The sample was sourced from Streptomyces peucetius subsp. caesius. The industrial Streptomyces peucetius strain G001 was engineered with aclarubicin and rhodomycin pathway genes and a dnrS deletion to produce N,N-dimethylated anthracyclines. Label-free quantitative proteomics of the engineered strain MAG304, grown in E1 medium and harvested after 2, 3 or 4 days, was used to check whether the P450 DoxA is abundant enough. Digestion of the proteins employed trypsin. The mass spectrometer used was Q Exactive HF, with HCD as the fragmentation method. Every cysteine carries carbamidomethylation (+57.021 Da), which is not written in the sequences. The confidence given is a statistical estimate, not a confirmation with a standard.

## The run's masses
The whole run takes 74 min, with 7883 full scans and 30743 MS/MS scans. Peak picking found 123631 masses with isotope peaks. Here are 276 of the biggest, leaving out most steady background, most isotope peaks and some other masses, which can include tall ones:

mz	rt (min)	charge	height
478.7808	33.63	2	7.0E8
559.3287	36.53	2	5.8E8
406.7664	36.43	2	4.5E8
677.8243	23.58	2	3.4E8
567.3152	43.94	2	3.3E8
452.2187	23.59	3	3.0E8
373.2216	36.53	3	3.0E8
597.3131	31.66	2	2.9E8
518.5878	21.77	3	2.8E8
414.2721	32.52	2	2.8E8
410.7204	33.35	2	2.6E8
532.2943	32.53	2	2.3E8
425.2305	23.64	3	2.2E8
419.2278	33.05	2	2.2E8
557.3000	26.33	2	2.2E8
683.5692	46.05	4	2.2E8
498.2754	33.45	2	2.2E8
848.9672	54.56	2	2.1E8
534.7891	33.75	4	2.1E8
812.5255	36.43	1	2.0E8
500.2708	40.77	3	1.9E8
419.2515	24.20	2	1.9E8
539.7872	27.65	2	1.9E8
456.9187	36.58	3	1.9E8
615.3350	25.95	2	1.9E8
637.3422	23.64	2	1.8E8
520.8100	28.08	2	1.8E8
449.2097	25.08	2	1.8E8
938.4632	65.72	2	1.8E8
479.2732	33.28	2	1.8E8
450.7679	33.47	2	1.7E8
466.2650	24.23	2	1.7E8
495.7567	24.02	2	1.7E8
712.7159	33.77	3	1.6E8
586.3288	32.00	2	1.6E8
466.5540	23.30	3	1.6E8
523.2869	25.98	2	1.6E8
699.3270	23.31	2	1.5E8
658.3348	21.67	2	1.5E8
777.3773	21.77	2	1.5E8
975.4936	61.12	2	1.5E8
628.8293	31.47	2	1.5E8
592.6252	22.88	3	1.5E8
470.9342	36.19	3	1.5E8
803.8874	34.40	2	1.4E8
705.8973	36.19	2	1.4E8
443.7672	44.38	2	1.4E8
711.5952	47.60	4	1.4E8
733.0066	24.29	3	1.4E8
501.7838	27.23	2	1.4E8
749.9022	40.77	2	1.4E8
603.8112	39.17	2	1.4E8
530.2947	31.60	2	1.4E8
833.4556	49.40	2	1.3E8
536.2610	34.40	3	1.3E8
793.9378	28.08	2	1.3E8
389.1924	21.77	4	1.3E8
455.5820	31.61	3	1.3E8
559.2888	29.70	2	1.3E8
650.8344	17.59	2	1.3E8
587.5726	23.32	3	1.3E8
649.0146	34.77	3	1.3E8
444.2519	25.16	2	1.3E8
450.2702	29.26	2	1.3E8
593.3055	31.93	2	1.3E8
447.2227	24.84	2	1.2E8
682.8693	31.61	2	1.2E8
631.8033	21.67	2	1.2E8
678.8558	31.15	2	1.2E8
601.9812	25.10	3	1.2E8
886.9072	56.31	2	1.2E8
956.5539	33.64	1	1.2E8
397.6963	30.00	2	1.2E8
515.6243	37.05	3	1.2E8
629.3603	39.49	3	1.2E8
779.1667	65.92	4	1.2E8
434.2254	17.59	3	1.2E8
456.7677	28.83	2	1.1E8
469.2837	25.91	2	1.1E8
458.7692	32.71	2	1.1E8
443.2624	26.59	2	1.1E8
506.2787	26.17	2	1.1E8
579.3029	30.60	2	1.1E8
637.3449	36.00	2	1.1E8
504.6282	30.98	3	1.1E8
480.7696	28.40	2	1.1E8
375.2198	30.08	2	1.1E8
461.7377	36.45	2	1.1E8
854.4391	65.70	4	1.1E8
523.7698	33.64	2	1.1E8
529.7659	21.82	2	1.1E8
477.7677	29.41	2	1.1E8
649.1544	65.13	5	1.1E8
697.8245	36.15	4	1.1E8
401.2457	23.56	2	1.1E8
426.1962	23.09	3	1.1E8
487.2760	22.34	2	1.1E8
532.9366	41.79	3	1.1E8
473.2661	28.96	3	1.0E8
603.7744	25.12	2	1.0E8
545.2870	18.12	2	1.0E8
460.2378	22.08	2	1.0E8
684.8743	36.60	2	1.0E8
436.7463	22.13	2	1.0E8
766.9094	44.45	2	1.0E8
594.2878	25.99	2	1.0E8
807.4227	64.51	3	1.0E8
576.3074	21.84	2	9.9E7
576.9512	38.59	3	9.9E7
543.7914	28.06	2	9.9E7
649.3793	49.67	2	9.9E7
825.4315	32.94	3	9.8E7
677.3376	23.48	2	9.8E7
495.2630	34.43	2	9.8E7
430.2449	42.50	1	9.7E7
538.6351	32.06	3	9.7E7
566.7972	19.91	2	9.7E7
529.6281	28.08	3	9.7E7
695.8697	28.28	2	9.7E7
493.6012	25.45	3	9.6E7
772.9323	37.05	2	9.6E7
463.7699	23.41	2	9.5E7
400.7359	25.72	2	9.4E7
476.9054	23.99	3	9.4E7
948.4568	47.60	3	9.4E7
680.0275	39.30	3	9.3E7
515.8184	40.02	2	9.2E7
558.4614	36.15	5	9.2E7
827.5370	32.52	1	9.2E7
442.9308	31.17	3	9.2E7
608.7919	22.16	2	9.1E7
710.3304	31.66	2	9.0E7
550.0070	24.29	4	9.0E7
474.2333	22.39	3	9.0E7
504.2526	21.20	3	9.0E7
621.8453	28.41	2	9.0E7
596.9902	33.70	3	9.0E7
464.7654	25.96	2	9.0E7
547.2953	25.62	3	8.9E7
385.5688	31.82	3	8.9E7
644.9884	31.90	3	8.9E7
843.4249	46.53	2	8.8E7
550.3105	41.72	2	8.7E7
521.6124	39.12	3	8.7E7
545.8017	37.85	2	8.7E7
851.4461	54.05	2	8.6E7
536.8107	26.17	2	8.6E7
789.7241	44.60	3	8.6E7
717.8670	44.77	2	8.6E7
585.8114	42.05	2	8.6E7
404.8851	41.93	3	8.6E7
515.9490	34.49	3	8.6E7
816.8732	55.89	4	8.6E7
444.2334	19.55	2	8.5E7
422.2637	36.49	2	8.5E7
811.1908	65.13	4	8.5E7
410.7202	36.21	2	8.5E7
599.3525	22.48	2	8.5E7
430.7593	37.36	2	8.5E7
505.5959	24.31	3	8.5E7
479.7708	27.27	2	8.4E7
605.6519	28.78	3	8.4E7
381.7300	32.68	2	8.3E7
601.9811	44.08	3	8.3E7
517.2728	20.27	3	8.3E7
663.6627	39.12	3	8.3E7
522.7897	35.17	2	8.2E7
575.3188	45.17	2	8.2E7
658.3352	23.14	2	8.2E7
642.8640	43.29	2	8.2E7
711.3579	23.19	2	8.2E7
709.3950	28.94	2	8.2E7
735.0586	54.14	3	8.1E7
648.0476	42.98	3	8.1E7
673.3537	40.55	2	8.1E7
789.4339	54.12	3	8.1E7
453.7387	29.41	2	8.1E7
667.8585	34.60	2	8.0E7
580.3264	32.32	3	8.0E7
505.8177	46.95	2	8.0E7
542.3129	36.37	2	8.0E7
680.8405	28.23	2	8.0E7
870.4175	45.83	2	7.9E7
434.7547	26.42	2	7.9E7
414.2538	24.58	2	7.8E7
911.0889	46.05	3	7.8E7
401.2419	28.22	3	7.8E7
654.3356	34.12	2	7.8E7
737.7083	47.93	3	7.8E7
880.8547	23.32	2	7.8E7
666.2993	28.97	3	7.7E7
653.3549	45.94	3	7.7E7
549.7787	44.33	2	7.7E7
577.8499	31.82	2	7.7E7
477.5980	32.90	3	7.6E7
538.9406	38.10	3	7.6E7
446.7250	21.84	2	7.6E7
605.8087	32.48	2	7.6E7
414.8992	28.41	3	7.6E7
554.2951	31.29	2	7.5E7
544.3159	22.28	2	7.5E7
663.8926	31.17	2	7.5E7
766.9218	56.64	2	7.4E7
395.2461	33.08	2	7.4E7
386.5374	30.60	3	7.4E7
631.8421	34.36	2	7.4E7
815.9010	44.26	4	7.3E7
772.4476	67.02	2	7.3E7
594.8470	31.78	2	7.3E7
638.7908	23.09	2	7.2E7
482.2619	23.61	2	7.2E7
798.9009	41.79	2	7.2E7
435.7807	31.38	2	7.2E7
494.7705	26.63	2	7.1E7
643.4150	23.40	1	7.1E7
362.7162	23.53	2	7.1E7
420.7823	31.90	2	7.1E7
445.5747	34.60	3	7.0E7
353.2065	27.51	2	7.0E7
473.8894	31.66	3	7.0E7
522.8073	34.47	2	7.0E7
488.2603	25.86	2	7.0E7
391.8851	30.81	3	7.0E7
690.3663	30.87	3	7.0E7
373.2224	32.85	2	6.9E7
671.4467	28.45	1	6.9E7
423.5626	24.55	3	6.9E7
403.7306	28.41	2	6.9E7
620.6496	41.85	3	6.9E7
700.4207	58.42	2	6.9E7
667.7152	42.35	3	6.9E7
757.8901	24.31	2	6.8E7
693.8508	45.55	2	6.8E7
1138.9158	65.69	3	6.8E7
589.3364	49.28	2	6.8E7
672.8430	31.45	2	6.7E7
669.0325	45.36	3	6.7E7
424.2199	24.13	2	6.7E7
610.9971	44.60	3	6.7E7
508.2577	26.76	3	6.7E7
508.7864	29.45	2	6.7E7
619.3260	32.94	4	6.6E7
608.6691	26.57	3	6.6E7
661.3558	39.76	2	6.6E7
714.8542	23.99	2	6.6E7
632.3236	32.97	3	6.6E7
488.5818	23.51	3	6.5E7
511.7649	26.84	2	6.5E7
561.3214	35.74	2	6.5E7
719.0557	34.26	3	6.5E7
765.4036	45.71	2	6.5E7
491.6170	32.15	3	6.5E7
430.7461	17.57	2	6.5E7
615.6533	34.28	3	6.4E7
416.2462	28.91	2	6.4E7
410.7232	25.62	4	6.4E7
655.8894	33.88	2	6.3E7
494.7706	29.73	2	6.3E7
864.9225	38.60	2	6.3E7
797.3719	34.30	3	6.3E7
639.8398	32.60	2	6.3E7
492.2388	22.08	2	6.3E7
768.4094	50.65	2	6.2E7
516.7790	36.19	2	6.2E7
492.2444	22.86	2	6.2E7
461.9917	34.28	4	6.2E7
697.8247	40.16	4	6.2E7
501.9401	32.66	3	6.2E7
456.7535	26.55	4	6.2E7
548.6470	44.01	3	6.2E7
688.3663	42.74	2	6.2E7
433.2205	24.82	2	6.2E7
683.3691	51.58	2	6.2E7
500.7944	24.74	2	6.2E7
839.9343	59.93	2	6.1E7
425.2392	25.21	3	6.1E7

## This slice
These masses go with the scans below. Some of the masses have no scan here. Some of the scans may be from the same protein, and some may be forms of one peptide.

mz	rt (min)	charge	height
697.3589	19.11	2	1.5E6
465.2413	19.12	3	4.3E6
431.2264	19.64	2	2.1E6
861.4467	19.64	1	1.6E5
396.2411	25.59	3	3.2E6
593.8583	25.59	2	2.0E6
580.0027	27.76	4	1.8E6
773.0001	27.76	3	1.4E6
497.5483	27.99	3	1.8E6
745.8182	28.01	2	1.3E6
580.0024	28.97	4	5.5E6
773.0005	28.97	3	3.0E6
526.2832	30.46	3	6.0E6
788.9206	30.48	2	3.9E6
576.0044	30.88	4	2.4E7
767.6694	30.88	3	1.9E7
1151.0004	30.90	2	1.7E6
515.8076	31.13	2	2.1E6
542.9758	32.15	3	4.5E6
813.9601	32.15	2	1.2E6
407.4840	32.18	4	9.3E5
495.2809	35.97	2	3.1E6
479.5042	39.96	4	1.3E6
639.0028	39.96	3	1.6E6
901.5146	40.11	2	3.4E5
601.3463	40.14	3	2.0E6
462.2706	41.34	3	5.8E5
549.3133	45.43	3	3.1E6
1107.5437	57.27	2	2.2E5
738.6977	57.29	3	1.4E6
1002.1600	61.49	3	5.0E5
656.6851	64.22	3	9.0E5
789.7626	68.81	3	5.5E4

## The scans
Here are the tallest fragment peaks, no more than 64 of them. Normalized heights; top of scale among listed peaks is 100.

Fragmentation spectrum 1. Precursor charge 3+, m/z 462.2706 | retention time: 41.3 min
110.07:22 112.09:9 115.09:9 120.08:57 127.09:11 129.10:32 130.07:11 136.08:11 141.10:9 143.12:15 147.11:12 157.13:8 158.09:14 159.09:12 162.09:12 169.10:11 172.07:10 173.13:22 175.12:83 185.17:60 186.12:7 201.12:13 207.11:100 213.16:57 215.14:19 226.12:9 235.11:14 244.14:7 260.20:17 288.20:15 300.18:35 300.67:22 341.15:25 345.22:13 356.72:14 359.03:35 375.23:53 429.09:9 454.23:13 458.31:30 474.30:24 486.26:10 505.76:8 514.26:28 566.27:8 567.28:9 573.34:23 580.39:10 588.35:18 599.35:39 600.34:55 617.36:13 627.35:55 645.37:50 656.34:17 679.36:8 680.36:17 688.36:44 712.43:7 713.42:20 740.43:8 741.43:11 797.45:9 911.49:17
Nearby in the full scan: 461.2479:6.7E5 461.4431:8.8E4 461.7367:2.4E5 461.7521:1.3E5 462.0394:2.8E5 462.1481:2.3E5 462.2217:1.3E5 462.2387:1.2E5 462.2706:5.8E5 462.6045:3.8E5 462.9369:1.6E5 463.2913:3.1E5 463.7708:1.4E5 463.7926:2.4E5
Possible identities:
- LDRELIGNVSLR	confident
Protein: Large ribosomal subunit assembly factor BipA (typA, A0ABY6IB10)
Identified fragments:
y1: 175.12
y2: 288.20
y3: 375.23
y4: 474.30
y5: 588.35
y6: 645.37
b4: 514.26
b5: 627.35
b6: 740.43
b7: 797.45
b8: 911.49
y1-NH3: 158.09
a2: 201.12
a4: 486.26
a5: 599.35
a6: 712.43
imm R-NH3: 112.09
Likely interfering peptide: SFDDLGIR/2 at m/z 461.74, with b2 235.11, y3 345.22, y4 458.31, y5 573.34, y6 688.36

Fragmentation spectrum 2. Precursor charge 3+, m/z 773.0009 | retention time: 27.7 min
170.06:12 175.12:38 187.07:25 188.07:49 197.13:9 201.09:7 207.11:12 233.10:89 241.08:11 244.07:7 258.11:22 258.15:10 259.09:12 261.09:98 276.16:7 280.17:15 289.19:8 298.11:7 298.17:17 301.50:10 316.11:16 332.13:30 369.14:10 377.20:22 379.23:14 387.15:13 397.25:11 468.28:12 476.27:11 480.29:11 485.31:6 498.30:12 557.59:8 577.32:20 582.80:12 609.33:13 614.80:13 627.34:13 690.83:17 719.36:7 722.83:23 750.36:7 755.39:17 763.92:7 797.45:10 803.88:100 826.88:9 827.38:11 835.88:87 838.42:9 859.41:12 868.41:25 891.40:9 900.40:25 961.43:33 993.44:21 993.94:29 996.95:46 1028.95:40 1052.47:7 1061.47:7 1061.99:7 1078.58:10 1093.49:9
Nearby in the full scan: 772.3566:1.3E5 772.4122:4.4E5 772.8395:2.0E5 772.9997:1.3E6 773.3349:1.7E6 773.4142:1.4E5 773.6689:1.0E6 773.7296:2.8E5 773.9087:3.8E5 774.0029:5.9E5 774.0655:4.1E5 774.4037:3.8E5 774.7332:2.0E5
Possible identities:
- MEAGEEPESEAAM[+15.9949]AAAEEHRR	fairly confident
Identified fragments:
y1: 175.12
y3: 468.28
y11 2+: 614.80
y13 2+: 722.83
y15 2+: 835.88
y16 2+: 900.40
y18 2+: 993.44
y19 2+: 1028.95
b2: 261.09
b3: 332.13
y11-CH4SO 2+: 582.80
y13-CH4SO 2+: 690.83
y15-CH4SO 2+: 803.88
y15-H2O 2+: 826.88
y15-NH3 2+: 827.38
y16-CH4SO 2+: 868.41
y16-H2O 2+: 891.40
y18-CH4SO 2+: 961.43
y19-CH4SO 2+: 996.95
a2: 233.10
internal-EAG: 258.11
internal-GEE-H2O: 298.11
internal-GEE: 316.11
internal-EAGE: 387.15
y18 2+ M+1: 993.94

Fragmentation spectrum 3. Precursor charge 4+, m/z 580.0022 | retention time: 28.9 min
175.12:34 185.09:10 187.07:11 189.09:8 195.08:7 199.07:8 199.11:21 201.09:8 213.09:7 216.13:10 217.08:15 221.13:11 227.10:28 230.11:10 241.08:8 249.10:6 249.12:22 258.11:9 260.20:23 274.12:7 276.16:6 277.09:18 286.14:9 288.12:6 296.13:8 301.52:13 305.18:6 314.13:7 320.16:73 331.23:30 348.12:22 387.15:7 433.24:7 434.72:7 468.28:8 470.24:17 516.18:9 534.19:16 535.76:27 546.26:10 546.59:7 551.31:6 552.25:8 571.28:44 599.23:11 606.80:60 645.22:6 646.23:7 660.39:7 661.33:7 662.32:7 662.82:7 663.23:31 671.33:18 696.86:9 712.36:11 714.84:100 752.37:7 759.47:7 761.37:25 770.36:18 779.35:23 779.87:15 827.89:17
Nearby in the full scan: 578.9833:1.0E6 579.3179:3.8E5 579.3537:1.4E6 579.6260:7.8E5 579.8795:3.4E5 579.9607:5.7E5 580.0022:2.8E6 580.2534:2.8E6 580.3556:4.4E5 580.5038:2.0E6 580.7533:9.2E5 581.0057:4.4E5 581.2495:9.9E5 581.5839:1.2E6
Possible identities:
- M[+15.9949]EAGEEPESEAAMAAAEEHRR	confident
Identified fragments:
y1: 175.12
y3: 468.28
y7 2+: 434.72
y8 2+: 470.24
y9 2+: 535.76
y10 2+: 571.28
y11 2+: 606.80
y12 2+: 671.33
y13 2+: 714.84
y14 2+: 779.35
y15 2+: 827.89
y15 3+: 552.25
b2: 277.09
b3: 348.12
b5: 534.19
b6: 663.23
y12-H2O 2+: 662.32
y12-NH3 2+: 662.82
y14-H2O 2+: 770.36
b2-CH4SO: 213.09
b5-H2O: 516.18
b6-CH4SO: 599.23
b6-H2O: 645.22
internal-GE: 187.07
internal-ES-CO: 189.09
internal-ES-H2O: 199.07
internal-EP-CO: 199.11
internal-EA: 201.09
internal-ES: 217.08
internal-EP: 227.10
internal-EAG: 258.11
internal-AAM: 274.12
internal-SEA: 288.12
internal-PES-H2O: 296.13
internal-PES: 314.13
internal-EAGE: 387.15

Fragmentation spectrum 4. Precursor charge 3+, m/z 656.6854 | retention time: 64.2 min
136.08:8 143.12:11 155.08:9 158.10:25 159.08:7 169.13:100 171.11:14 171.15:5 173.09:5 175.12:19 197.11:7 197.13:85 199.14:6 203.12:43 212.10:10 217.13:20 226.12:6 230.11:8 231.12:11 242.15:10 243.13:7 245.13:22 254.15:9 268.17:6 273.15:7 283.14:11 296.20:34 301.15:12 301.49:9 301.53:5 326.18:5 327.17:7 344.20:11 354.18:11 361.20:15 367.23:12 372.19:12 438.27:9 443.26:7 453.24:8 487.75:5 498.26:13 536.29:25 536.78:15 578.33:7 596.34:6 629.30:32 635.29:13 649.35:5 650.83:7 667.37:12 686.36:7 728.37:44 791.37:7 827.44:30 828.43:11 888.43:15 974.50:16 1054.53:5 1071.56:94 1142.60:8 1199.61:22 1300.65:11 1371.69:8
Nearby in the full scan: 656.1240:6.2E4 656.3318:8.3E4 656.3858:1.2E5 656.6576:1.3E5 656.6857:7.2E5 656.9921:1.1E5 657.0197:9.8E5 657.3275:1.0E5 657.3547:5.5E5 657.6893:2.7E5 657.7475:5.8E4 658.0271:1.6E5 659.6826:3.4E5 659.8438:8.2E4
Possible identities:
- MVPVVAATGAPFVVMHWR	confident
Identified fragments:
y1: 175.12
y2: 361.20
y3: 498.26
y4: 629.30
y5: 728.37
y6: 827.44
y7: 974.50
y7 2+: 487.75
y8: 1071.56
y8 2+: 536.29
y9: 1142.60
y10: 1199.61
y11: 1300.65
y11 2+: 650.83
y12: 1371.69
y12 2+: 686.36
b2: 231.12
y8-NH3: 1054.53
a2: 203.12
internal-ATG-H2O: 212.10
internal-GAP: 226.12
internal-ATG: 230.11
internal-VAA: 242.15
internal-VPV: 296.20
internal-AATG: 301.15
internal-TGAP: 327.17
internal-PFV: 344.20
internal-PVVA: 367.23
internal-PVVAA: 438.27
internal-PFVV: 443.26

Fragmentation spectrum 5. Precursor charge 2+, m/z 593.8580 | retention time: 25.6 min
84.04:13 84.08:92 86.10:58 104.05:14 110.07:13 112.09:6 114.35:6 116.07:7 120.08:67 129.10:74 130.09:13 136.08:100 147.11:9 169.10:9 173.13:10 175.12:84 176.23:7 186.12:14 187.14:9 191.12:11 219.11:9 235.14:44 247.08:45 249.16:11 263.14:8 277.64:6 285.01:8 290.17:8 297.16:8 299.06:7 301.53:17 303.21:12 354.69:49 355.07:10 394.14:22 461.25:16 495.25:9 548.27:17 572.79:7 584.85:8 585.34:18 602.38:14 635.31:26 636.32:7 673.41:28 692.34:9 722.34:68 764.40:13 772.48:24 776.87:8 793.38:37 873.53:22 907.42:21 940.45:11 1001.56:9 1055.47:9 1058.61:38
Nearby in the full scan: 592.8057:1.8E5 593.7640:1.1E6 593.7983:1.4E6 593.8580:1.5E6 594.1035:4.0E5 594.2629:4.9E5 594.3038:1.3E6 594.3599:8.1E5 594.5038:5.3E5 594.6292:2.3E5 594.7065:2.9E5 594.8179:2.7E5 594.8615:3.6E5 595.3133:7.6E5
Possible identities:
- KGQTVAWIKR	confident
Protein: Large ribosomal subunit assembly factor BipA (typA, A0ABY6IB10)
Identified fragments:
y1: 175.12
y2: 303.21
y4: 602.38
y5: 673.41
y6: 772.48
y7: 873.53
y9: 1058.61
b2: 186.12
b6: 585.34
b2-NH3: 169.10
b3-NH3: 297.16
p-H2O 2+: 584.85
imm Q-NH3: 84.04
imm K-NH3: 84.08
imm L/I: 86.10
imm R-NH3: 112.09

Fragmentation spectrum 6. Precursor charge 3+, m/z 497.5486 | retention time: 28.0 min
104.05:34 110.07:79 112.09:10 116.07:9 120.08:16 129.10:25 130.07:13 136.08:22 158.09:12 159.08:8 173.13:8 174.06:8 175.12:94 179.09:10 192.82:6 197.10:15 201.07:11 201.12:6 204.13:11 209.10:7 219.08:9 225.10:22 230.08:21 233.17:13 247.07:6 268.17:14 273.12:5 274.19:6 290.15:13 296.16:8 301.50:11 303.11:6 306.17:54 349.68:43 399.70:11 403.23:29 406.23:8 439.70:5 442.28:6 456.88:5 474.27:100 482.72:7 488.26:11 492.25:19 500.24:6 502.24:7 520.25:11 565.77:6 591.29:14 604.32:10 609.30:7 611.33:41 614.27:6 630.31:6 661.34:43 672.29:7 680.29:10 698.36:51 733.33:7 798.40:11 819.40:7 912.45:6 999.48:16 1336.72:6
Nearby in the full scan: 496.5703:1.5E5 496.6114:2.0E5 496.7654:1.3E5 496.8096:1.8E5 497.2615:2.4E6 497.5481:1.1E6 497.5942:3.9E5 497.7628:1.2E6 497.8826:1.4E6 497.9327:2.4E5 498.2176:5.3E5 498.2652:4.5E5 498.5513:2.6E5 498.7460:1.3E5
Possible identities:
- MDNMSNHGSGWVR	confident
Protein: Large ribosomal subunit assembly factor BipA (typA, A0ABY6IB10)
Identified fragments:
y1: 175.12
y2: 274.19
y5: 604.32
y6: 661.34
y7: 798.40
y7 2+: 399.70
y8: 912.45
y9: 999.48
y9 2+: 500.24
y10 2+: 565.77
y12 2+: 680.29
b2: 247.07
y1-NH3: 158.09
y11-NH3 2+: 614.27
a2: 219.08
imm M: 104.05
imm H: 110.07
imm R-NH3: 112.09

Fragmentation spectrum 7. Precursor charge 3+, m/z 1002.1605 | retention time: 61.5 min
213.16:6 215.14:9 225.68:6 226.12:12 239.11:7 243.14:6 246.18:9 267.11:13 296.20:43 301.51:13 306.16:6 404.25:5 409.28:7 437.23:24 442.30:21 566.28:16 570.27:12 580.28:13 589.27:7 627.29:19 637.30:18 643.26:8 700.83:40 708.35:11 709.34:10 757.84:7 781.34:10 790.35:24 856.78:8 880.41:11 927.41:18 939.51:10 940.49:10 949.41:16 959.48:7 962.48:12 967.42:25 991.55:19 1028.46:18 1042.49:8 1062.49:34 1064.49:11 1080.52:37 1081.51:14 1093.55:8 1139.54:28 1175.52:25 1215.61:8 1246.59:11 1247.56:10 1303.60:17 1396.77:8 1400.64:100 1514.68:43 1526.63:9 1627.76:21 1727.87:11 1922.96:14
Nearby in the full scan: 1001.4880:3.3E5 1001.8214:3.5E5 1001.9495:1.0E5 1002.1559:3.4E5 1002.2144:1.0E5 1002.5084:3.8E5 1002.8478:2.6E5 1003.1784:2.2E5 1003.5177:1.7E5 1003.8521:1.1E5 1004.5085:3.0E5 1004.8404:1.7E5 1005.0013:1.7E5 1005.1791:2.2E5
Possible identities:
- WLHEAADGSIPVVLNPGAFTHYSYAMR picked at isotope +2	confident
Identified fragments:
y2: 306.16
y5: 627.29
y6: 790.35
y7: 927.41
y8: 1028.46
y9: 1175.52
y10: 1246.59
y11: 1303.60
y12: 1400.64
y12 2+: 700.83
y13: 1514.68
y13 2+: 757.84
y14: 1627.76
y17: 1922.96
b3: 437.23
b4: 566.28
b5: 637.30
b6: 708.35
b8: 880.41
b9: 967.42
b10: 1080.52
y21-NH3 2+: 1139.54
b9-H2O: 949.41
b10-H2O: 1062.49
b11-H2O 2+: 580.28
internal-VL: 213.16
internal-PGA: 226.12
internal-TH: 239.11
internal-HE: 267.11
internal-PVV: 296.20

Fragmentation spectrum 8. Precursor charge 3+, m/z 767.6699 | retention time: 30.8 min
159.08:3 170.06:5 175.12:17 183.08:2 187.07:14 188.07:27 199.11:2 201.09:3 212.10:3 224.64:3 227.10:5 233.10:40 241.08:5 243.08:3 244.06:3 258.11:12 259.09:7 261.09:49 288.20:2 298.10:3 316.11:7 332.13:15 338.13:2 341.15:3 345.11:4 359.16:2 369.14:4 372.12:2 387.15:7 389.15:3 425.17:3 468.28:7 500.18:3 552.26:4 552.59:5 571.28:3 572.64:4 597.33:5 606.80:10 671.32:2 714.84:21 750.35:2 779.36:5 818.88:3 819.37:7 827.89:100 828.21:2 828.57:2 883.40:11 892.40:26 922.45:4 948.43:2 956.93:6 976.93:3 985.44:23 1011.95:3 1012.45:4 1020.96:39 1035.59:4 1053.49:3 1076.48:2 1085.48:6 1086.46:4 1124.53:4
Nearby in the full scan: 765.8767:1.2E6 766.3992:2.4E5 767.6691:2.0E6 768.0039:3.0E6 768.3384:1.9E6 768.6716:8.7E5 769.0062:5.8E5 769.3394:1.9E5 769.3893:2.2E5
Compared with scan 3, this peptide measures about 15.99 Da lighter. The peaks in common include scan 3's y1, y3, y10 2+, y11 2+, y12 2+, y13 2+, y14 2+ and y15 2+. Moved by the same mass: scan 3's b2 to 261.09, b3 to 332.13.
Possible identities:
- MEAGEEPESEAAMAAAEEHRR	confident
Identified fragments:
y1: 175.12
y3: 468.28
y4: 597.33
y10 2+: 571.28
y11 2+: 606.80
y12 2+: 671.32
y13 2+: 714.84
y14 2+: 779.36
y15 2+: 827.89
y16 2+: 892.40
y17 2+: 956.93
y18 2+: 985.44
y19 2+: 1020.96
y20 2+: 1085.48
b2: 261.09
b3: 332.13
b4: 389.15
y8-NH3: 922.45
y9-NH3: 1053.49
y10-NH3: 1124.53
y15-H2O 2+: 818.88
y15-NH3 2+: 819.37
y16-H2O 2+: 883.40
y18-NH3 2+: 976.93
y19-H2O 2+: 1011.95
y19-NH3 2+: 1012.45
y20-H2O 2+: 1076.48
b2-H2O: 243.08
b5-H2O: 500.18
a2: 233.10
internal-GE-CO: 159.08
internal-EA-H2O: 183.08
internal-GE: 187.07
internal-EP-CO: 199.11
internal-EA: 201.09
internal-EP: 227.10
internal-EE-H2O: 241.08
internal-EAG: 258.11
internal-EE: 259.09
internal-GEE-H2O: 298.10
internal-GEE: 316.11
internal-SEAA: 359.16
internal-EAGE: 387.15

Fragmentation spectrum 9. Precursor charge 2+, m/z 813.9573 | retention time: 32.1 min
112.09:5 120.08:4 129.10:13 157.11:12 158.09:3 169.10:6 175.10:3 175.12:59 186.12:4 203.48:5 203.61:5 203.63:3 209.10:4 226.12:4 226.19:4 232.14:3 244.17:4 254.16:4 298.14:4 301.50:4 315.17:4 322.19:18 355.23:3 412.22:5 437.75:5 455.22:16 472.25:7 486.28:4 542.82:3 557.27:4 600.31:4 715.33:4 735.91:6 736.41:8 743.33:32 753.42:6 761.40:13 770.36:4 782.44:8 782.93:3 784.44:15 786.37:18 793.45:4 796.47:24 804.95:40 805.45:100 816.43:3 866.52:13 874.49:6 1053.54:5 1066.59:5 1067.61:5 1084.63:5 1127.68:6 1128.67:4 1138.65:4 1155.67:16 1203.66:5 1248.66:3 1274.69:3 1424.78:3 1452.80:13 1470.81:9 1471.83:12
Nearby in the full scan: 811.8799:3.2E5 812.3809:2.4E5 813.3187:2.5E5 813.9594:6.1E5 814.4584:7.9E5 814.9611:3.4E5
Possible identities:
- RPVAHAELPLAPAER	confident
Identified fragments:
y1: 175.12
y4: 472.25
y7: 753.42
y8: 866.52
y10: 1066.59
y11: 1203.66
y12: 1274.69
y14: 1470.81
y14 2+: 735.91
b2: 254.16
b7: 761.40
b8: 874.49
b8 2+: 437.75
b9 2+: 486.28
b10: 1084.63
b10 2+: 542.82
b11: 1155.67
b14: 1452.80
y1-H2O: 157.11
y1-NH3: 158.09
y4-NH3: 455.22
y7-NH3: 736.41
b10-NH3: 1067.61
b11-NH3: 1138.65
p-H2O 2+: 804.95
p-NH3 2+: 805.45
internal-AP: 169.10
internal-AH: 209.10
internal-PAE: 298.14
imm R-NH3: 112.09
y14 M+1: 1471.83

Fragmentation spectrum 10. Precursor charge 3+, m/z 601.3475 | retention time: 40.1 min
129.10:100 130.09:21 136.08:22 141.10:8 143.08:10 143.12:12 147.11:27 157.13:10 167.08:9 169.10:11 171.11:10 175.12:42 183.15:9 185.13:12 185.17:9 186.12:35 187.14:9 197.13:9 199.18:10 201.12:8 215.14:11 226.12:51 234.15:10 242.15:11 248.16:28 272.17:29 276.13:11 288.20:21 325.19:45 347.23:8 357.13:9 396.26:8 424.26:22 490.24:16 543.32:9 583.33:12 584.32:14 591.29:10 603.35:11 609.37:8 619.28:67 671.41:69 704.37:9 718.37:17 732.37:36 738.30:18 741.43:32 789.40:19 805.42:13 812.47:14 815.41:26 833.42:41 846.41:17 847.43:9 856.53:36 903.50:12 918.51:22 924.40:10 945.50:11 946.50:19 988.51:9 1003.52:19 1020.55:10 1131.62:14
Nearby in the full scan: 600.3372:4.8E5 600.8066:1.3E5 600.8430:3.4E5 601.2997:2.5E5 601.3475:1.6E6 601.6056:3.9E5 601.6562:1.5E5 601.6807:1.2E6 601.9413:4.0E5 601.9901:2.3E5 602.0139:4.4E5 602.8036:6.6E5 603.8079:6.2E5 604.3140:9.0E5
Possible identities:
- REGFELTIGKPQVVTK	confident
Protein: Large ribosomal subunit assembly factor BipA (typA, A0ABY6IB10)
Identified fragments:
y1: 147.11
y2: 248.16
y3: 347.23
y6: 671.41
y8: 856.53
b4: 490.24
b5: 619.28
b6: 732.37
b7: 833.42
b8: 946.50
b9: 1003.52
b10: 1131.62
y1-H2O: 129.10
y1-NH3: 130.09
y4-NH3 2+: 215.14
b7-H2O: 815.41
a5: 591.29
a6: 704.37
a7: 805.42
a8: 918.51
internal-PQV: 325.19
internal-IGKP: 396.26
internal-PQVV: 424.26

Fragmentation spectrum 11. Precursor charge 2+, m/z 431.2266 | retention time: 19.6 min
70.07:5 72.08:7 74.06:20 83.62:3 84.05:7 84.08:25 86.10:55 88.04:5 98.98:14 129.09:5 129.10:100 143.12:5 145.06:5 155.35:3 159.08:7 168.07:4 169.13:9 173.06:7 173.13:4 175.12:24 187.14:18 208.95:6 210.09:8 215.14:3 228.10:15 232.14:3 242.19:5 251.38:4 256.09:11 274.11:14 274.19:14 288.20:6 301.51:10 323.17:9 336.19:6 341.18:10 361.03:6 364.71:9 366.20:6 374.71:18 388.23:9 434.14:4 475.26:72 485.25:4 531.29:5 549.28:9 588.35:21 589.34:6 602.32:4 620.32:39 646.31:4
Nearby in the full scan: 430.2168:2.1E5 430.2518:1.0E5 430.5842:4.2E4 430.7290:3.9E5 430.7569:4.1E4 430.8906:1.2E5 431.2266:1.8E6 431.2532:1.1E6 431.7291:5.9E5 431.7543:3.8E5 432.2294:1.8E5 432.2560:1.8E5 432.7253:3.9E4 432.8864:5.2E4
Possible identities:
- DGTISNVR	confident
Protein: Large ribosomal subunit assembly factor BipA (typA, A0ABY6IB10)
Identified fragments:
y1: 175.12
y2: 274.19
y3: 388.23
y4: 475.26
y5: 588.35
b2: 173.06
b3: 274.11
y6-H2O 2+: 336.19
y7-H2O 2+: 364.71
b3-H2O: 256.09
a1: 88.04
a2: 145.06
imm V: 72.08
imm T: 74.06
imm L/I: 86.10

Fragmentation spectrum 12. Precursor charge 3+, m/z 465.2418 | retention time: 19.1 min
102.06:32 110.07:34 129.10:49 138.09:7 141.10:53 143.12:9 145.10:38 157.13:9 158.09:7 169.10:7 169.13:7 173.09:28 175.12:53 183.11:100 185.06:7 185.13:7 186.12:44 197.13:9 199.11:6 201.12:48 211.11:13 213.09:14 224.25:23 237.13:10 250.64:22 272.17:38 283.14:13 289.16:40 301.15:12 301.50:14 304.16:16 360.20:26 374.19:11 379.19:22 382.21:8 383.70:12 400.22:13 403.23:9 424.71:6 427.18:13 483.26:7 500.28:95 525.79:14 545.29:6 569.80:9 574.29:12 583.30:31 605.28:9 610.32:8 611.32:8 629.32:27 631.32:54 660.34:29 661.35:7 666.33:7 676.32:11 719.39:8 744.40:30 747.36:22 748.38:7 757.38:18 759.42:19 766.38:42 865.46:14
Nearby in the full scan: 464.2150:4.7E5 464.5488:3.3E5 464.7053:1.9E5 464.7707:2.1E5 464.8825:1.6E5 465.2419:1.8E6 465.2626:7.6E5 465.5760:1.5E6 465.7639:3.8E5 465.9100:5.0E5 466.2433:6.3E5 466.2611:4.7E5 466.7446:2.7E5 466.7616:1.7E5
Possible identities:
- EVDGKVHEPVER	confident
Protein: Large ribosomal subunit assembly factor BipA (typA, A0ABY6IB10)
Identified fragments:
y1: 175.12
y2: 304.16
y3: 403.23
y4: 500.28
y4 2+: 250.64
y5: 629.32
y6: 766.38
y6 2+: 383.70
y7: 865.46
y9 2+: 525.79
y10 2+: 583.30
y1-NH3: 158.09
y4-NH3: 483.26
y5-H2O: 611.32
y6-H2O: 748.38
y7-NH3 2+: 424.71
y10-H2O 2+: 574.29
b2-H2O: 211.11
b6-H2O: 610.32
b7-H2O 2+: 374.19
a1: 102.06
a2: 201.12
internal-DGK: 301.15
internal-VDGK: 400.22
imm H: 110.07

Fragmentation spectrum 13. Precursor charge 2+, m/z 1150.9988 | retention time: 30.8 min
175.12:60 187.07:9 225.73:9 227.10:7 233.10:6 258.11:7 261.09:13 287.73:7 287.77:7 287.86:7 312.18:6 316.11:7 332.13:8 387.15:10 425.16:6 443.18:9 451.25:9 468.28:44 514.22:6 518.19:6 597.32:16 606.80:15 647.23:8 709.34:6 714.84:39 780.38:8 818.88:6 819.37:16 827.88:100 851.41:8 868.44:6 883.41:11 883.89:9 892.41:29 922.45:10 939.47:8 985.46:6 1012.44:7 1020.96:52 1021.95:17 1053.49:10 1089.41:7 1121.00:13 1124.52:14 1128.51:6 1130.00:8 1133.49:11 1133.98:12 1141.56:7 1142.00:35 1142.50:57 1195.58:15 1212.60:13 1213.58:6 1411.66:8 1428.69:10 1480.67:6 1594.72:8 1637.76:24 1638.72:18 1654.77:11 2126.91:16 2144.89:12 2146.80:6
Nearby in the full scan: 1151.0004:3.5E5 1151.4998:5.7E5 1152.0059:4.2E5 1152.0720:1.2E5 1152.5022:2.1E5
The same neutral mass as scan 8, at another charge and at about the same time. The peaks in common include that scan's y1, y3, y4, y11 2+, y13 2+, y15 2+, y16 2+ and y19 2+.
Possible identities:
- MEAGEEPESEAAMAAAEEHRR	confident
Identified fragments:
y1: 175.12
y3: 468.28
y4: 597.32
y7: 868.44
y8: 939.47
y10: 1141.56
y11: 1212.60
y11 2+: 606.80
y13: 1428.69
y13 2+: 714.84
y15: 1654.77
y15 2+: 827.88
y16 2+: 892.41
y19 2+: 1020.96
b2: 261.09
b3: 332.13
b5: 518.19
b6: 647.23
b10: 1089.41
b20: 2126.91
y3-NH3: 451.25
y5-NH3: 709.34
y6-NH3: 780.38
y7-NH3: 851.41
y8-NH3: 922.45
y9-NH3: 1053.49
y10-NH3: 1124.52
y11-NH3: 1195.58
y13-NH3: 1411.66
y15-NH3: 1637.76
y15-H2O 2+: 818.88
y15-NH3 2+: 819.37
y16-H2O 2+: 883.41
y16-NH3 2+: 883.89
y19-NH3 2+: 1012.44
a2: 233.10
p-H2O 2+: 1142.00
p-NH3 2+: 1142.50
internal-GE: 187.07
internal-EP: 227.10
internal-EAG: 258.11
internal-GEE: 316.11
internal-EAGE: 387.15
internal-EPES: 443.18

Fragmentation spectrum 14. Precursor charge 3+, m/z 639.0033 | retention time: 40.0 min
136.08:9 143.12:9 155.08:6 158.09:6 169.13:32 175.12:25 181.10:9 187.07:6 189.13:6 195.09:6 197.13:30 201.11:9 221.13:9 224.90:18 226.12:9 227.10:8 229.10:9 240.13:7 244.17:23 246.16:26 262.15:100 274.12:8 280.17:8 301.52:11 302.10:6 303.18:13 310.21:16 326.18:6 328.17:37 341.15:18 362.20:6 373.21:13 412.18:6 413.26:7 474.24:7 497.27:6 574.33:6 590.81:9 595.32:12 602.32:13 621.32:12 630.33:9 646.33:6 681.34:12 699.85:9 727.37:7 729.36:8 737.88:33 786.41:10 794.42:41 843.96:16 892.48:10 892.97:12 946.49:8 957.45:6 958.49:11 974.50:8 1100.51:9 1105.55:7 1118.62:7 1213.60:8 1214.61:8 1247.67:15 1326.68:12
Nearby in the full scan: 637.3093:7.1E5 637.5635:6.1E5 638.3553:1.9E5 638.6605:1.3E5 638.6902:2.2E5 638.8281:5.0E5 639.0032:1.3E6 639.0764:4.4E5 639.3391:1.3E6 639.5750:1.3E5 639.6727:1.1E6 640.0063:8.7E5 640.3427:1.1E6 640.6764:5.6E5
Possible identities:
- MPVILCINKTDRPDSR	confident
Protein: Large ribosomal subunit assembly factor BipA (typA, A0ABY6IB10)
Identified fragments:
y1: 175.12
y2: 262.15
y4: 474.24
y5: 630.33
y8: 974.50
y11 2+: 681.34
y12 2+: 737.88
y13 2+: 794.42
y14 2+: 843.96
y15 2+: 892.48
y15 3+: 595.32
b2: 229.10
b3: 328.17
y1-NH3: 158.09
y12-NH3 2+: 729.36
a2: 201.11
internal-PVI: 310.21
y15 2+ M+1: 892.97

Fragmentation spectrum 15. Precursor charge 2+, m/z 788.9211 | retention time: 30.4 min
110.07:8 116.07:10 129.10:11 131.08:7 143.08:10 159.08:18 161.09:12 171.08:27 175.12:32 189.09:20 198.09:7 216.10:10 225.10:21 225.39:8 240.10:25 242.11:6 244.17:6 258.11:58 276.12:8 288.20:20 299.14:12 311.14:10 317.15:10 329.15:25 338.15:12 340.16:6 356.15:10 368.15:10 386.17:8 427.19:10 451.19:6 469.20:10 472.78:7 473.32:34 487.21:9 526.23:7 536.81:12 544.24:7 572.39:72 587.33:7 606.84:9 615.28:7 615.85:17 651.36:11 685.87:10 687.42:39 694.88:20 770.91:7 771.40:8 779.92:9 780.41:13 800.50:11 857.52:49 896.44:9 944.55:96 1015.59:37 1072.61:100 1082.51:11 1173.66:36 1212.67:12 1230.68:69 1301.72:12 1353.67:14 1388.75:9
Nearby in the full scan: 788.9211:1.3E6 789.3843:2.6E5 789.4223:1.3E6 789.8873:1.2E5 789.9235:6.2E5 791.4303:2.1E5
Possible identities:
- STSAGTGASGIDVGKIR	confident
Identified fragments:
y1: 175.12
y2: 288.20
y4: 473.32
y5: 572.39
y6: 687.42
y7: 800.50
y8: 857.52
y9: 944.55
y9 2+: 472.78
y10: 1015.59
y11: 1072.61
y11 2+: 536.81
y12: 1173.66
y12 2+: 587.33
y13: 1230.68
y13 2+: 615.85
y14: 1301.72
y14 2+: 651.36
y15: 1388.75
y15 2+: 694.88
b2: 189.09
b3: 276.12
y13-H2O: 1212.67
y13-H2O 2+: 606.84
y15-H2O 2+: 685.87
b2-H2O: 171.08
b3-H2O: 258.11
b4-H2O: 329.15
b5-H2O: 386.17
b6-H2O: 487.21
b7-H2O: 544.24
b8-H2O: 615.28
a2: 161.09
p-H2O 2+: 779.92
internal-SA-CO: 131.08
internal-SA: 159.08
internal-SAG-H2O: 198.09
internal-SAG: 216.10
internal-TSAG: 317.15
p-H2O 2+ M+1: 780.41

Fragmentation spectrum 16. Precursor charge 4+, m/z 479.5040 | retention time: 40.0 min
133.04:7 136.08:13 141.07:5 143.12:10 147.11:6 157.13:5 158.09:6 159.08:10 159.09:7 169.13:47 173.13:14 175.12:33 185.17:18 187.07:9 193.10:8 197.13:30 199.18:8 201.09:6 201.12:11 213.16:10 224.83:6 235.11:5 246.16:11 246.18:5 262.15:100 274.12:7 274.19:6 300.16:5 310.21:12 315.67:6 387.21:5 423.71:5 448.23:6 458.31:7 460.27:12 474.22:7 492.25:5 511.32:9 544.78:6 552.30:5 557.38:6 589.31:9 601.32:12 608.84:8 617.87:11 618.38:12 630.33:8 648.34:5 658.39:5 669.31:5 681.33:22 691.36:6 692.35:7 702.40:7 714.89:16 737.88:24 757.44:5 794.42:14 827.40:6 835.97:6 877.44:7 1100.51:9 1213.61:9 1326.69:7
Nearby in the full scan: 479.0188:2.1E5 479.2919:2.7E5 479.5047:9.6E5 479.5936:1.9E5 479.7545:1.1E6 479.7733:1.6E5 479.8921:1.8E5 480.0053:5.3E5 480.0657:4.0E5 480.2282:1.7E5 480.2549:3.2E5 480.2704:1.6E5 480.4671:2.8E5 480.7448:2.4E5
Same neutral mass as scan 14, in a different charge state and at about the same time. Recurring here: scan 14's y1, y2, y5, y11 2+, y12 2+ and y13 2+.
Possible identities:
- MPVILCINKTDRPDSR	confident
Protein: Large ribosomal subunit assembly factor BipA (typA, A0ABY6IB10)
Identified fragments:
y1: 175.12
y2: 262.15
y5: 630.33
y5 2+: 315.67
y7 2+: 423.71
y9 2+: 544.78
y10 2+: 601.32
y11 2+: 681.33
y12 2+: 737.88
y12 3+: 492.25
y13 2+: 794.42
y1-NH3: 158.09
internal-PVI: 310.21
internal-ILC: 387.21
imm C(cam): 133.04

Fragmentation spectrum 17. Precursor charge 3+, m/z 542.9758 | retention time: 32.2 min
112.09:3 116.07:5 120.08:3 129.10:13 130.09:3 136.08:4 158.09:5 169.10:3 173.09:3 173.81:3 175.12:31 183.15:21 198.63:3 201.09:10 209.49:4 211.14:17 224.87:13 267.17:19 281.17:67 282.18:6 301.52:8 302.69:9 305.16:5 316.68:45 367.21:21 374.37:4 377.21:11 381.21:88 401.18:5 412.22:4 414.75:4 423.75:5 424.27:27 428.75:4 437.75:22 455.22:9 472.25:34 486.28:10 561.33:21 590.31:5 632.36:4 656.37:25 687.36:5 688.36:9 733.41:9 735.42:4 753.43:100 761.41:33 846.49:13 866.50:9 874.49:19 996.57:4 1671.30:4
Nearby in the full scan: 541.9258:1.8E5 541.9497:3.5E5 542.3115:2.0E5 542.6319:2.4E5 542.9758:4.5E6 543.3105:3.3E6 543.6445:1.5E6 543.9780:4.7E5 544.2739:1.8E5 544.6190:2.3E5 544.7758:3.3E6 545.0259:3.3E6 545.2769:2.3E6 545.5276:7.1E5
The same neutral mass as scan 9, at another charge and at about the same time. The peaks in common include scan 9's b7, b8, b8 2+, b9 2+, y1, y4 and y7.
Possible identities:
- RPVAHAELPLAPAER	confident
Identified fragments:
y1: 175.12
y4: 472.25
y6: 656.37
y7: 753.43
y7 2+: 377.21
b4: 424.27
b5: 561.33
b5 2+: 281.17
b6: 632.36
b6 2+: 316.68
b7: 761.41
b7 2+: 381.21
b8: 874.49
b8 2+: 437.75
b9 2+: 486.28
y1-NH3: 158.09
y4-NH3: 455.22
y7-H2O: 735.42
b8-H2O 2+: 428.75
a7: 733.41
a8: 846.49
internal-AP: 169.10
internal-AE-CO: 173.09
internal-LP-CO: 183.15
internal-AE: 201.09
internal-LP: 211.14
imm R-NH3: 112.09

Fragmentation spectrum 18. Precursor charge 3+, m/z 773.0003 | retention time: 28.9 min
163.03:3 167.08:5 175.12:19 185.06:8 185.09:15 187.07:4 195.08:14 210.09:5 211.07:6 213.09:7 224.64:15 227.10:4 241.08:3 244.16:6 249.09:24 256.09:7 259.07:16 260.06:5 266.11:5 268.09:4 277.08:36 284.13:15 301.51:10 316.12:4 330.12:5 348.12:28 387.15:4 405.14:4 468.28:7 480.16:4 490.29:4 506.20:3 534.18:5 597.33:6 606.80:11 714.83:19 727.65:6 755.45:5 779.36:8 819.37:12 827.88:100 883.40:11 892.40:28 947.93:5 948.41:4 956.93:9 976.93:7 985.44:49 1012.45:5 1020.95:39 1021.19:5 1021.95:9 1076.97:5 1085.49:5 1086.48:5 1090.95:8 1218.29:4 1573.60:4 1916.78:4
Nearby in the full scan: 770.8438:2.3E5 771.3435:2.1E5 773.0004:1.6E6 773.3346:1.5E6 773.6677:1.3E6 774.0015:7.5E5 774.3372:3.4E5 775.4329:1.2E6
Same neutral mass as scan 3, at another charge and at about the same time. Recurring here: scan 3's b3, b5, y1, y3, y11 2+, y13 2+, y14 2+ and y15 2+.
Possible identities:
- M[+15.9949]EAGEEPESEAAMAAAEEHRR	confident
Identified fragments:
y1: 175.12
y3: 468.28
y4: 597.33
y11 2+: 606.80
y13 2+: 714.83
y14 2+: 779.36
y15 2+: 827.88
y16 2+: 892.40
y17 2+: 956.93
y18 2+: 985.44
y19 2+: 1020.95
b2: 277.08
b3: 348.12
b4: 405.14
b5: 534.18
y15-NH3 2+: 819.37
y16-H2O 2+: 883.40
y17-NH3 2+: 948.41
y18-NH3 2+: 976.93
y19-NH3 2+: 1012.45
y20-NH3 2+: 1076.97
b2-CH4SO: 213.09
b2-H2O: 259.07
b3-CH4SO: 284.13
b3-H2O: 330.12
b16-H2O: 1573.60
a2: 249.09
internal-GE: 187.07
internal-EP: 227.10
internal-EAGE: 387.15

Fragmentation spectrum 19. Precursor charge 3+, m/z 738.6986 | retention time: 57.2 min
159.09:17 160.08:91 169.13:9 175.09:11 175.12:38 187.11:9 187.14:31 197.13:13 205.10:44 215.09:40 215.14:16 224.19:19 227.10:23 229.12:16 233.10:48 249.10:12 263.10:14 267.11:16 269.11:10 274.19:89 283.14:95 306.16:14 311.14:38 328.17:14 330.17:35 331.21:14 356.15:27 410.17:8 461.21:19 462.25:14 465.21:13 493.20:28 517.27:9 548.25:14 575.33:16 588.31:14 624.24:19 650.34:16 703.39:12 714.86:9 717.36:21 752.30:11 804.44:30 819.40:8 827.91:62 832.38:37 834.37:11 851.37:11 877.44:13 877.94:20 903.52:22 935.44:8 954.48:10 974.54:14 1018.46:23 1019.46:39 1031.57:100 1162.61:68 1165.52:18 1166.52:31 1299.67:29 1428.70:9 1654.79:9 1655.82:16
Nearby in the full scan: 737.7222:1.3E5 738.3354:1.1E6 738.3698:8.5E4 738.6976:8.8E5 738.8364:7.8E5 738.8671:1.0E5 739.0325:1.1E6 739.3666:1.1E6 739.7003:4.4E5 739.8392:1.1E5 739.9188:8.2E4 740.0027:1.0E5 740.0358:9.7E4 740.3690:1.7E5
Possible identities:
- MTIDVPEEHMGAVTQLMGVR	confident
Protein: Large ribosomal subunit assembly factor BipA (typA, A0ABY6IB10)
Identified fragments:
y1: 175.12
y2: 274.19
y3: 331.21
y4: 462.25
y5: 575.33
y6: 703.39
y7: 804.44
y8: 903.52
y9: 974.54
y10: 1031.57
y11: 1162.61
y12: 1299.67
y12 2+: 650.34
y13: 1428.70
y13 2+: 714.86
y15: 1654.79
y15 2+: 827.91
y16 2+: 877.44
b2: 233.10
b4: 461.21
y15-NH3 2+: 819.40
b2-H2O: 215.09
b3-H2O: 328.17
a2: 205.10
internal-VP-CO: 169.13
internal-TI-CO: 187.14
internal-VP: 197.13
internal-TI: 215.14
internal-PE: 227.10
internal-ID: 229.12
internal-EH-H2O: 249.10
internal-EH: 267.11
internal-HM: 269.11
internal-TID: 330.17
internal-PEE: 356.15
internal-PEEH: 493.20
internal-PEEHM: 624.24
y16 2+ M+1: 877.94
Likely interfering peptide: FYFWDEAAGDVR/2 at m/z 738.34, with b2 311.14, y5 517.27, y6 588.31, y8 832.38, y9 1018.46, y10 1165.52

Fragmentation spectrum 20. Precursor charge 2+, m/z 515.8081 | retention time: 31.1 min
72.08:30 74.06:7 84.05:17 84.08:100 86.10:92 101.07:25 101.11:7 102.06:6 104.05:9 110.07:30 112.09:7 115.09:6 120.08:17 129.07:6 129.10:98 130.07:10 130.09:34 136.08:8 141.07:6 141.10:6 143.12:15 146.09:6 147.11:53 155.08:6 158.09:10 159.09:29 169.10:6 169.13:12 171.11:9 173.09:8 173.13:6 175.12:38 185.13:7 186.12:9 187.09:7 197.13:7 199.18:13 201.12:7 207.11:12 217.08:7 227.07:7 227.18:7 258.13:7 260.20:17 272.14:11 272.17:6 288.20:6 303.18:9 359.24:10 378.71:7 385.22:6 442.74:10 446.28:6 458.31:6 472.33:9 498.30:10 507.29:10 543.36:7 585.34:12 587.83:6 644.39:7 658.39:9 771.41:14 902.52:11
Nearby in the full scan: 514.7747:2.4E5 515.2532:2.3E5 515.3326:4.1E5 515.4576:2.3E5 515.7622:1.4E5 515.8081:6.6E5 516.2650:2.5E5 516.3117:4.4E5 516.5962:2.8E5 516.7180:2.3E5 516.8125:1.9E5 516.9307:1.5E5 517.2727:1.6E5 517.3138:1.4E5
Compared with scan 5, the neutral mass is about 156.10 Da lighter. Recurring here: scan 5's b2 and b6. Shifted by that mass: scan 5's y2 to 147.11 (y1 here), y4 to 446.28 (y3 here), y9 to 902.52 (y8 here).
Possible identities:
- KGQTVAWIK	confident
Protein: Large ribosomal subunit assembly factor BipA (typA, A0ABY6IB10)
Identified fragments:
y1: 147.11
y2: 260.20
y3: 446.28
y8: 902.52
b2: 186.12
b6: 585.34
b7: 771.41
y1-H2O: 129.10
y1-NH3: 130.09
b2-NH3: 169.10
a1: 101.11
p-NH3 2+: 507.29
imm V: 72.08
imm T: 74.06
imm Q-NH3: 84.05
imm K-NH3: 84.08
imm L/I: 86.10
imm Q: 101.07
imm W: 159.09

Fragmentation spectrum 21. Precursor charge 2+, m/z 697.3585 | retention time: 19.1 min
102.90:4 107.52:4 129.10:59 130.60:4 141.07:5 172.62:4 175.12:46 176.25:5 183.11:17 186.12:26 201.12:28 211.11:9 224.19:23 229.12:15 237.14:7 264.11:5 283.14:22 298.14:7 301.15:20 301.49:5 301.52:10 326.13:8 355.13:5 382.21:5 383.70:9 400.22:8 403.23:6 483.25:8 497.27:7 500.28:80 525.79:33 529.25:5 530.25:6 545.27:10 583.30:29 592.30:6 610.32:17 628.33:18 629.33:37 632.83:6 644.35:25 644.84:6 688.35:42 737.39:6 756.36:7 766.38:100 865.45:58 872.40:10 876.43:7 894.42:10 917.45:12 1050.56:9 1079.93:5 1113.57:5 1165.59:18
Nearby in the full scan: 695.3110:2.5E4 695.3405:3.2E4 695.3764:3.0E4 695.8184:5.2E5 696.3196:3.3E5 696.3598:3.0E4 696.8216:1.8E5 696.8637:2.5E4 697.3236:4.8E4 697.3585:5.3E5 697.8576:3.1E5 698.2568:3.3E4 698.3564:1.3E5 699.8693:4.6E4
The same neutral mass as scan 12, at another charge and at about the same time. Shared peaks include scan 12's y3, y4, y5, y6, y6 2+, y7, y9 2+ and y10 2+.
Possible identities:
- EVDGKVHEPVER	confident
Protein: Large ribosomal subunit assembly factor BipA (typA, A0ABY6IB10)
Identified fragments:
y1: 175.12
y3: 403.23
y4: 500.28
y5: 629.33
y6: 766.38
y6 2+: 383.70
y7: 865.45
y8 2+: 497.27
y9: 1050.56
y9 2+: 525.79
y10: 1165.59
y10 2+: 583.30
y11 2+: 632.83
b2: 229.12
b5: 529.25
b6: 628.33
b8: 894.42
y4-NH3: 483.25
b2-H2O: 211.11
b3-H2O: 326.13
b6-H2O: 610.32
b8-H2O: 876.43
a2: 201.12
p-H2O 2+: 688.35
internal-GK: 186.12
internal-VH: 237.14
internal-DGK: 301.15
internal-VDGK: 400.22

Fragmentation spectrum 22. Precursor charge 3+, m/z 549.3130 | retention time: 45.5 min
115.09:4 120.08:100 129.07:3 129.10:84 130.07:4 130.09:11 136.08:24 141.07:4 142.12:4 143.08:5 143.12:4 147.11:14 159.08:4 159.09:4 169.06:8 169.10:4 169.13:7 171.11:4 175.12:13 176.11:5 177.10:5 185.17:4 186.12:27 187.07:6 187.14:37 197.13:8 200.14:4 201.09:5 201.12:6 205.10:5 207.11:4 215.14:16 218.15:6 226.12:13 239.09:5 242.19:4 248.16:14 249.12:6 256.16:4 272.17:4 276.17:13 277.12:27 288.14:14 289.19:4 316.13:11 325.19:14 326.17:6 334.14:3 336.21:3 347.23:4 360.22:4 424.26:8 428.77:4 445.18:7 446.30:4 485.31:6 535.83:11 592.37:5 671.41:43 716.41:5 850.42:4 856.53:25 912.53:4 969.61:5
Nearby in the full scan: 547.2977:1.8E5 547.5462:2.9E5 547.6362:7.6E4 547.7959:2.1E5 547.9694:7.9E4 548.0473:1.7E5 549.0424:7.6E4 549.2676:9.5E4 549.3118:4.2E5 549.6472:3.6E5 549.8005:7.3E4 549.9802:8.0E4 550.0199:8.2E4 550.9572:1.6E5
Against scan 10, this peptide measures about 156.10 Da lighter. Shared peaks include scan 10's y1, y2, y3, y6 and y8. Shifted by that mass: that scan's b4 to 334.14 (b3 here).
Possible identities:
- EGFELTIGKPQVVTK	confident
Protein: Large ribosomal subunit assembly factor BipA (typA, A0ABY6IB10)
Identified fragments:
y1: 147.11
y2: 248.16
y3: 347.23
y4: 446.30
y6: 671.41
y6 2+: 336.21
y8: 856.53
y8 2+: 428.77
y9: 969.61
y9 2+: 485.31
y10 2+: 535.83
y11 2+: 592.37
b2: 187.07
b3: 334.14
y1-H2O: 129.10
y1-NH3: 130.09
y4-NH3 2+: 215.14
b2-H2O: 169.06
b3-H2O: 316.13
b4-H2O: 445.18
a2: 159.08
internal-IG-CO: 143.12
internal-IG: 171.11
internal-GF-CO: 177.10
internal-GK: 186.12
internal-VT: 201.12
internal-GF: 205.10
internal-PQ: 226.12
internal-FE-CO: 249.12
internal-FE: 277.12
internal-PQV: 325.19
internal-PQVV: 424.26
imm F: 120.08

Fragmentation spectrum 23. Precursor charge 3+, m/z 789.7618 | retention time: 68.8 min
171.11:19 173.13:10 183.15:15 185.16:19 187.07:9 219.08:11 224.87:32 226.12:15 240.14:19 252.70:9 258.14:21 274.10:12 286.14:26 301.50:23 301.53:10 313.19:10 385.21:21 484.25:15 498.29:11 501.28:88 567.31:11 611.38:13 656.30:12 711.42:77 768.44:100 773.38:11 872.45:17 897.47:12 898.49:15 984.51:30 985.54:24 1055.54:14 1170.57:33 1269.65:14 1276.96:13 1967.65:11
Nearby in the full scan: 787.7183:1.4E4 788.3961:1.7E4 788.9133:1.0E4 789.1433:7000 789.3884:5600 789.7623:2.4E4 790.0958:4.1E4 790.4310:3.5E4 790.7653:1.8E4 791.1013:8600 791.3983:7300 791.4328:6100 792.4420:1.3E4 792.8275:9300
Possible identities:
- GLSMVDAVVLLVDASEGPLPQTR	confident
Protein: Large ribosomal subunit assembly factor BipA (typA, A0ABY6IB10)
Identified fragments:
y4: 501.28
y6: 711.42
y7: 768.44
y8: 897.47
y9: 984.51
y10: 1055.54
y11: 1170.57
y12: 1269.65
b2: 171.11
b3: 258.14
b8: 773.38
b9: 872.45
b10: 985.54
y4-NH3: 484.25
b3-H2O: 240.14
b7-H2O: 656.30
internal-DA: 187.07
internal-SM: 219.08
internal-PQ: 226.12
internal-DAS: 274.10
internal-VDA: 286.14
internal-VDAV: 385.21

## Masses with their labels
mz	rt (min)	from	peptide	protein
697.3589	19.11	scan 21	EVDGKVHEPVER	typA
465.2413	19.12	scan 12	EVDGKVHEPVER	typA
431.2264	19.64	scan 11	DGTISNVR	typA
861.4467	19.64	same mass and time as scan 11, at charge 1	DGTISNVR	typA
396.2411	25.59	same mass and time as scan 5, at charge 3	KGQTVAWIKR	typA
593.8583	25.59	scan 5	KGQTVAWIKR	typA
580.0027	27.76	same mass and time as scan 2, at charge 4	MEAGEEPESEAAM[+15.9949]AAAEEHRR	-
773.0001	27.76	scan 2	MEAGEEPESEAAM[+15.9949]AAAEEHRR	-
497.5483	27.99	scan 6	MDNMSNHGSGWVR	typA
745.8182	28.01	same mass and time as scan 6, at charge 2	MDNMSNHGSGWVR	typA
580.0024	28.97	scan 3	M[+15.9949]EAGEEPESEAAMAAAEEHRR	-
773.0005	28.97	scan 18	M[+15.9949]EAGEEPESEAAMAAAEEHRR	-
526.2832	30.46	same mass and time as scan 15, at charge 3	STSAGTGASGIDVGKIR	-
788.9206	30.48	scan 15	STSAGTGASGIDVGKIR	-
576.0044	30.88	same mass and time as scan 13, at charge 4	MEAGEEPESEAAMAAAEEHRR	-
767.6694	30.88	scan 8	MEAGEEPESEAAMAAAEEHRR	-
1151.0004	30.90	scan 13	MEAGEEPESEAAMAAAEEHRR	-
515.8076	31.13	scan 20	KGQTVAWIK	typA
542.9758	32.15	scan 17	RPVAHAELPLAPAER	-
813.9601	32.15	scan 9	RPVAHAELPLAPAER	-
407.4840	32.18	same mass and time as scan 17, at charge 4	RPVAHAELPLAPAER	-
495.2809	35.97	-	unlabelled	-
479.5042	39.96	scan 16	MPVILCINKTDRPDSR	typA
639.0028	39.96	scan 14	MPVILCINKTDRPDSR	typA
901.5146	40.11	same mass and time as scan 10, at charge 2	REGFELTIGKPQVVTK	typA
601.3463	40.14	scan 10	REGFELTIGKPQVVTK	typA
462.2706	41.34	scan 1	LDRELIGNVSLR	typA
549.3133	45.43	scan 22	EGFELTIGKPQVVTK	typA
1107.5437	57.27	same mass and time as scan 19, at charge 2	MTIDVPEEHMGAVTQLMGVR	typA
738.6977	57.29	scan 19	MTIDVPEEHMGAVTQLMGVR	typA
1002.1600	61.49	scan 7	WLHEAADGSIPVVLNPGAFTHYSYAMR picked at isotope +2	-
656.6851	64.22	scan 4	MVPVVAATGAPFVVMHWR	-
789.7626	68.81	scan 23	GLSMVDAVVLLVDASEGPLPQTR	typA

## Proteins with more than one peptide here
- Scans 1, 5, 6, 10, 11, 12, 14, 16, 19, 20, 21, 22 and 23: 11 peptides of Large ribosomal subunit assembly factor BipA (typA, A0ABY6IB10). These scans cover residues 98-120, 131-146, 249-266, 364-375, 404-451 and 455-467 of its 635 residues.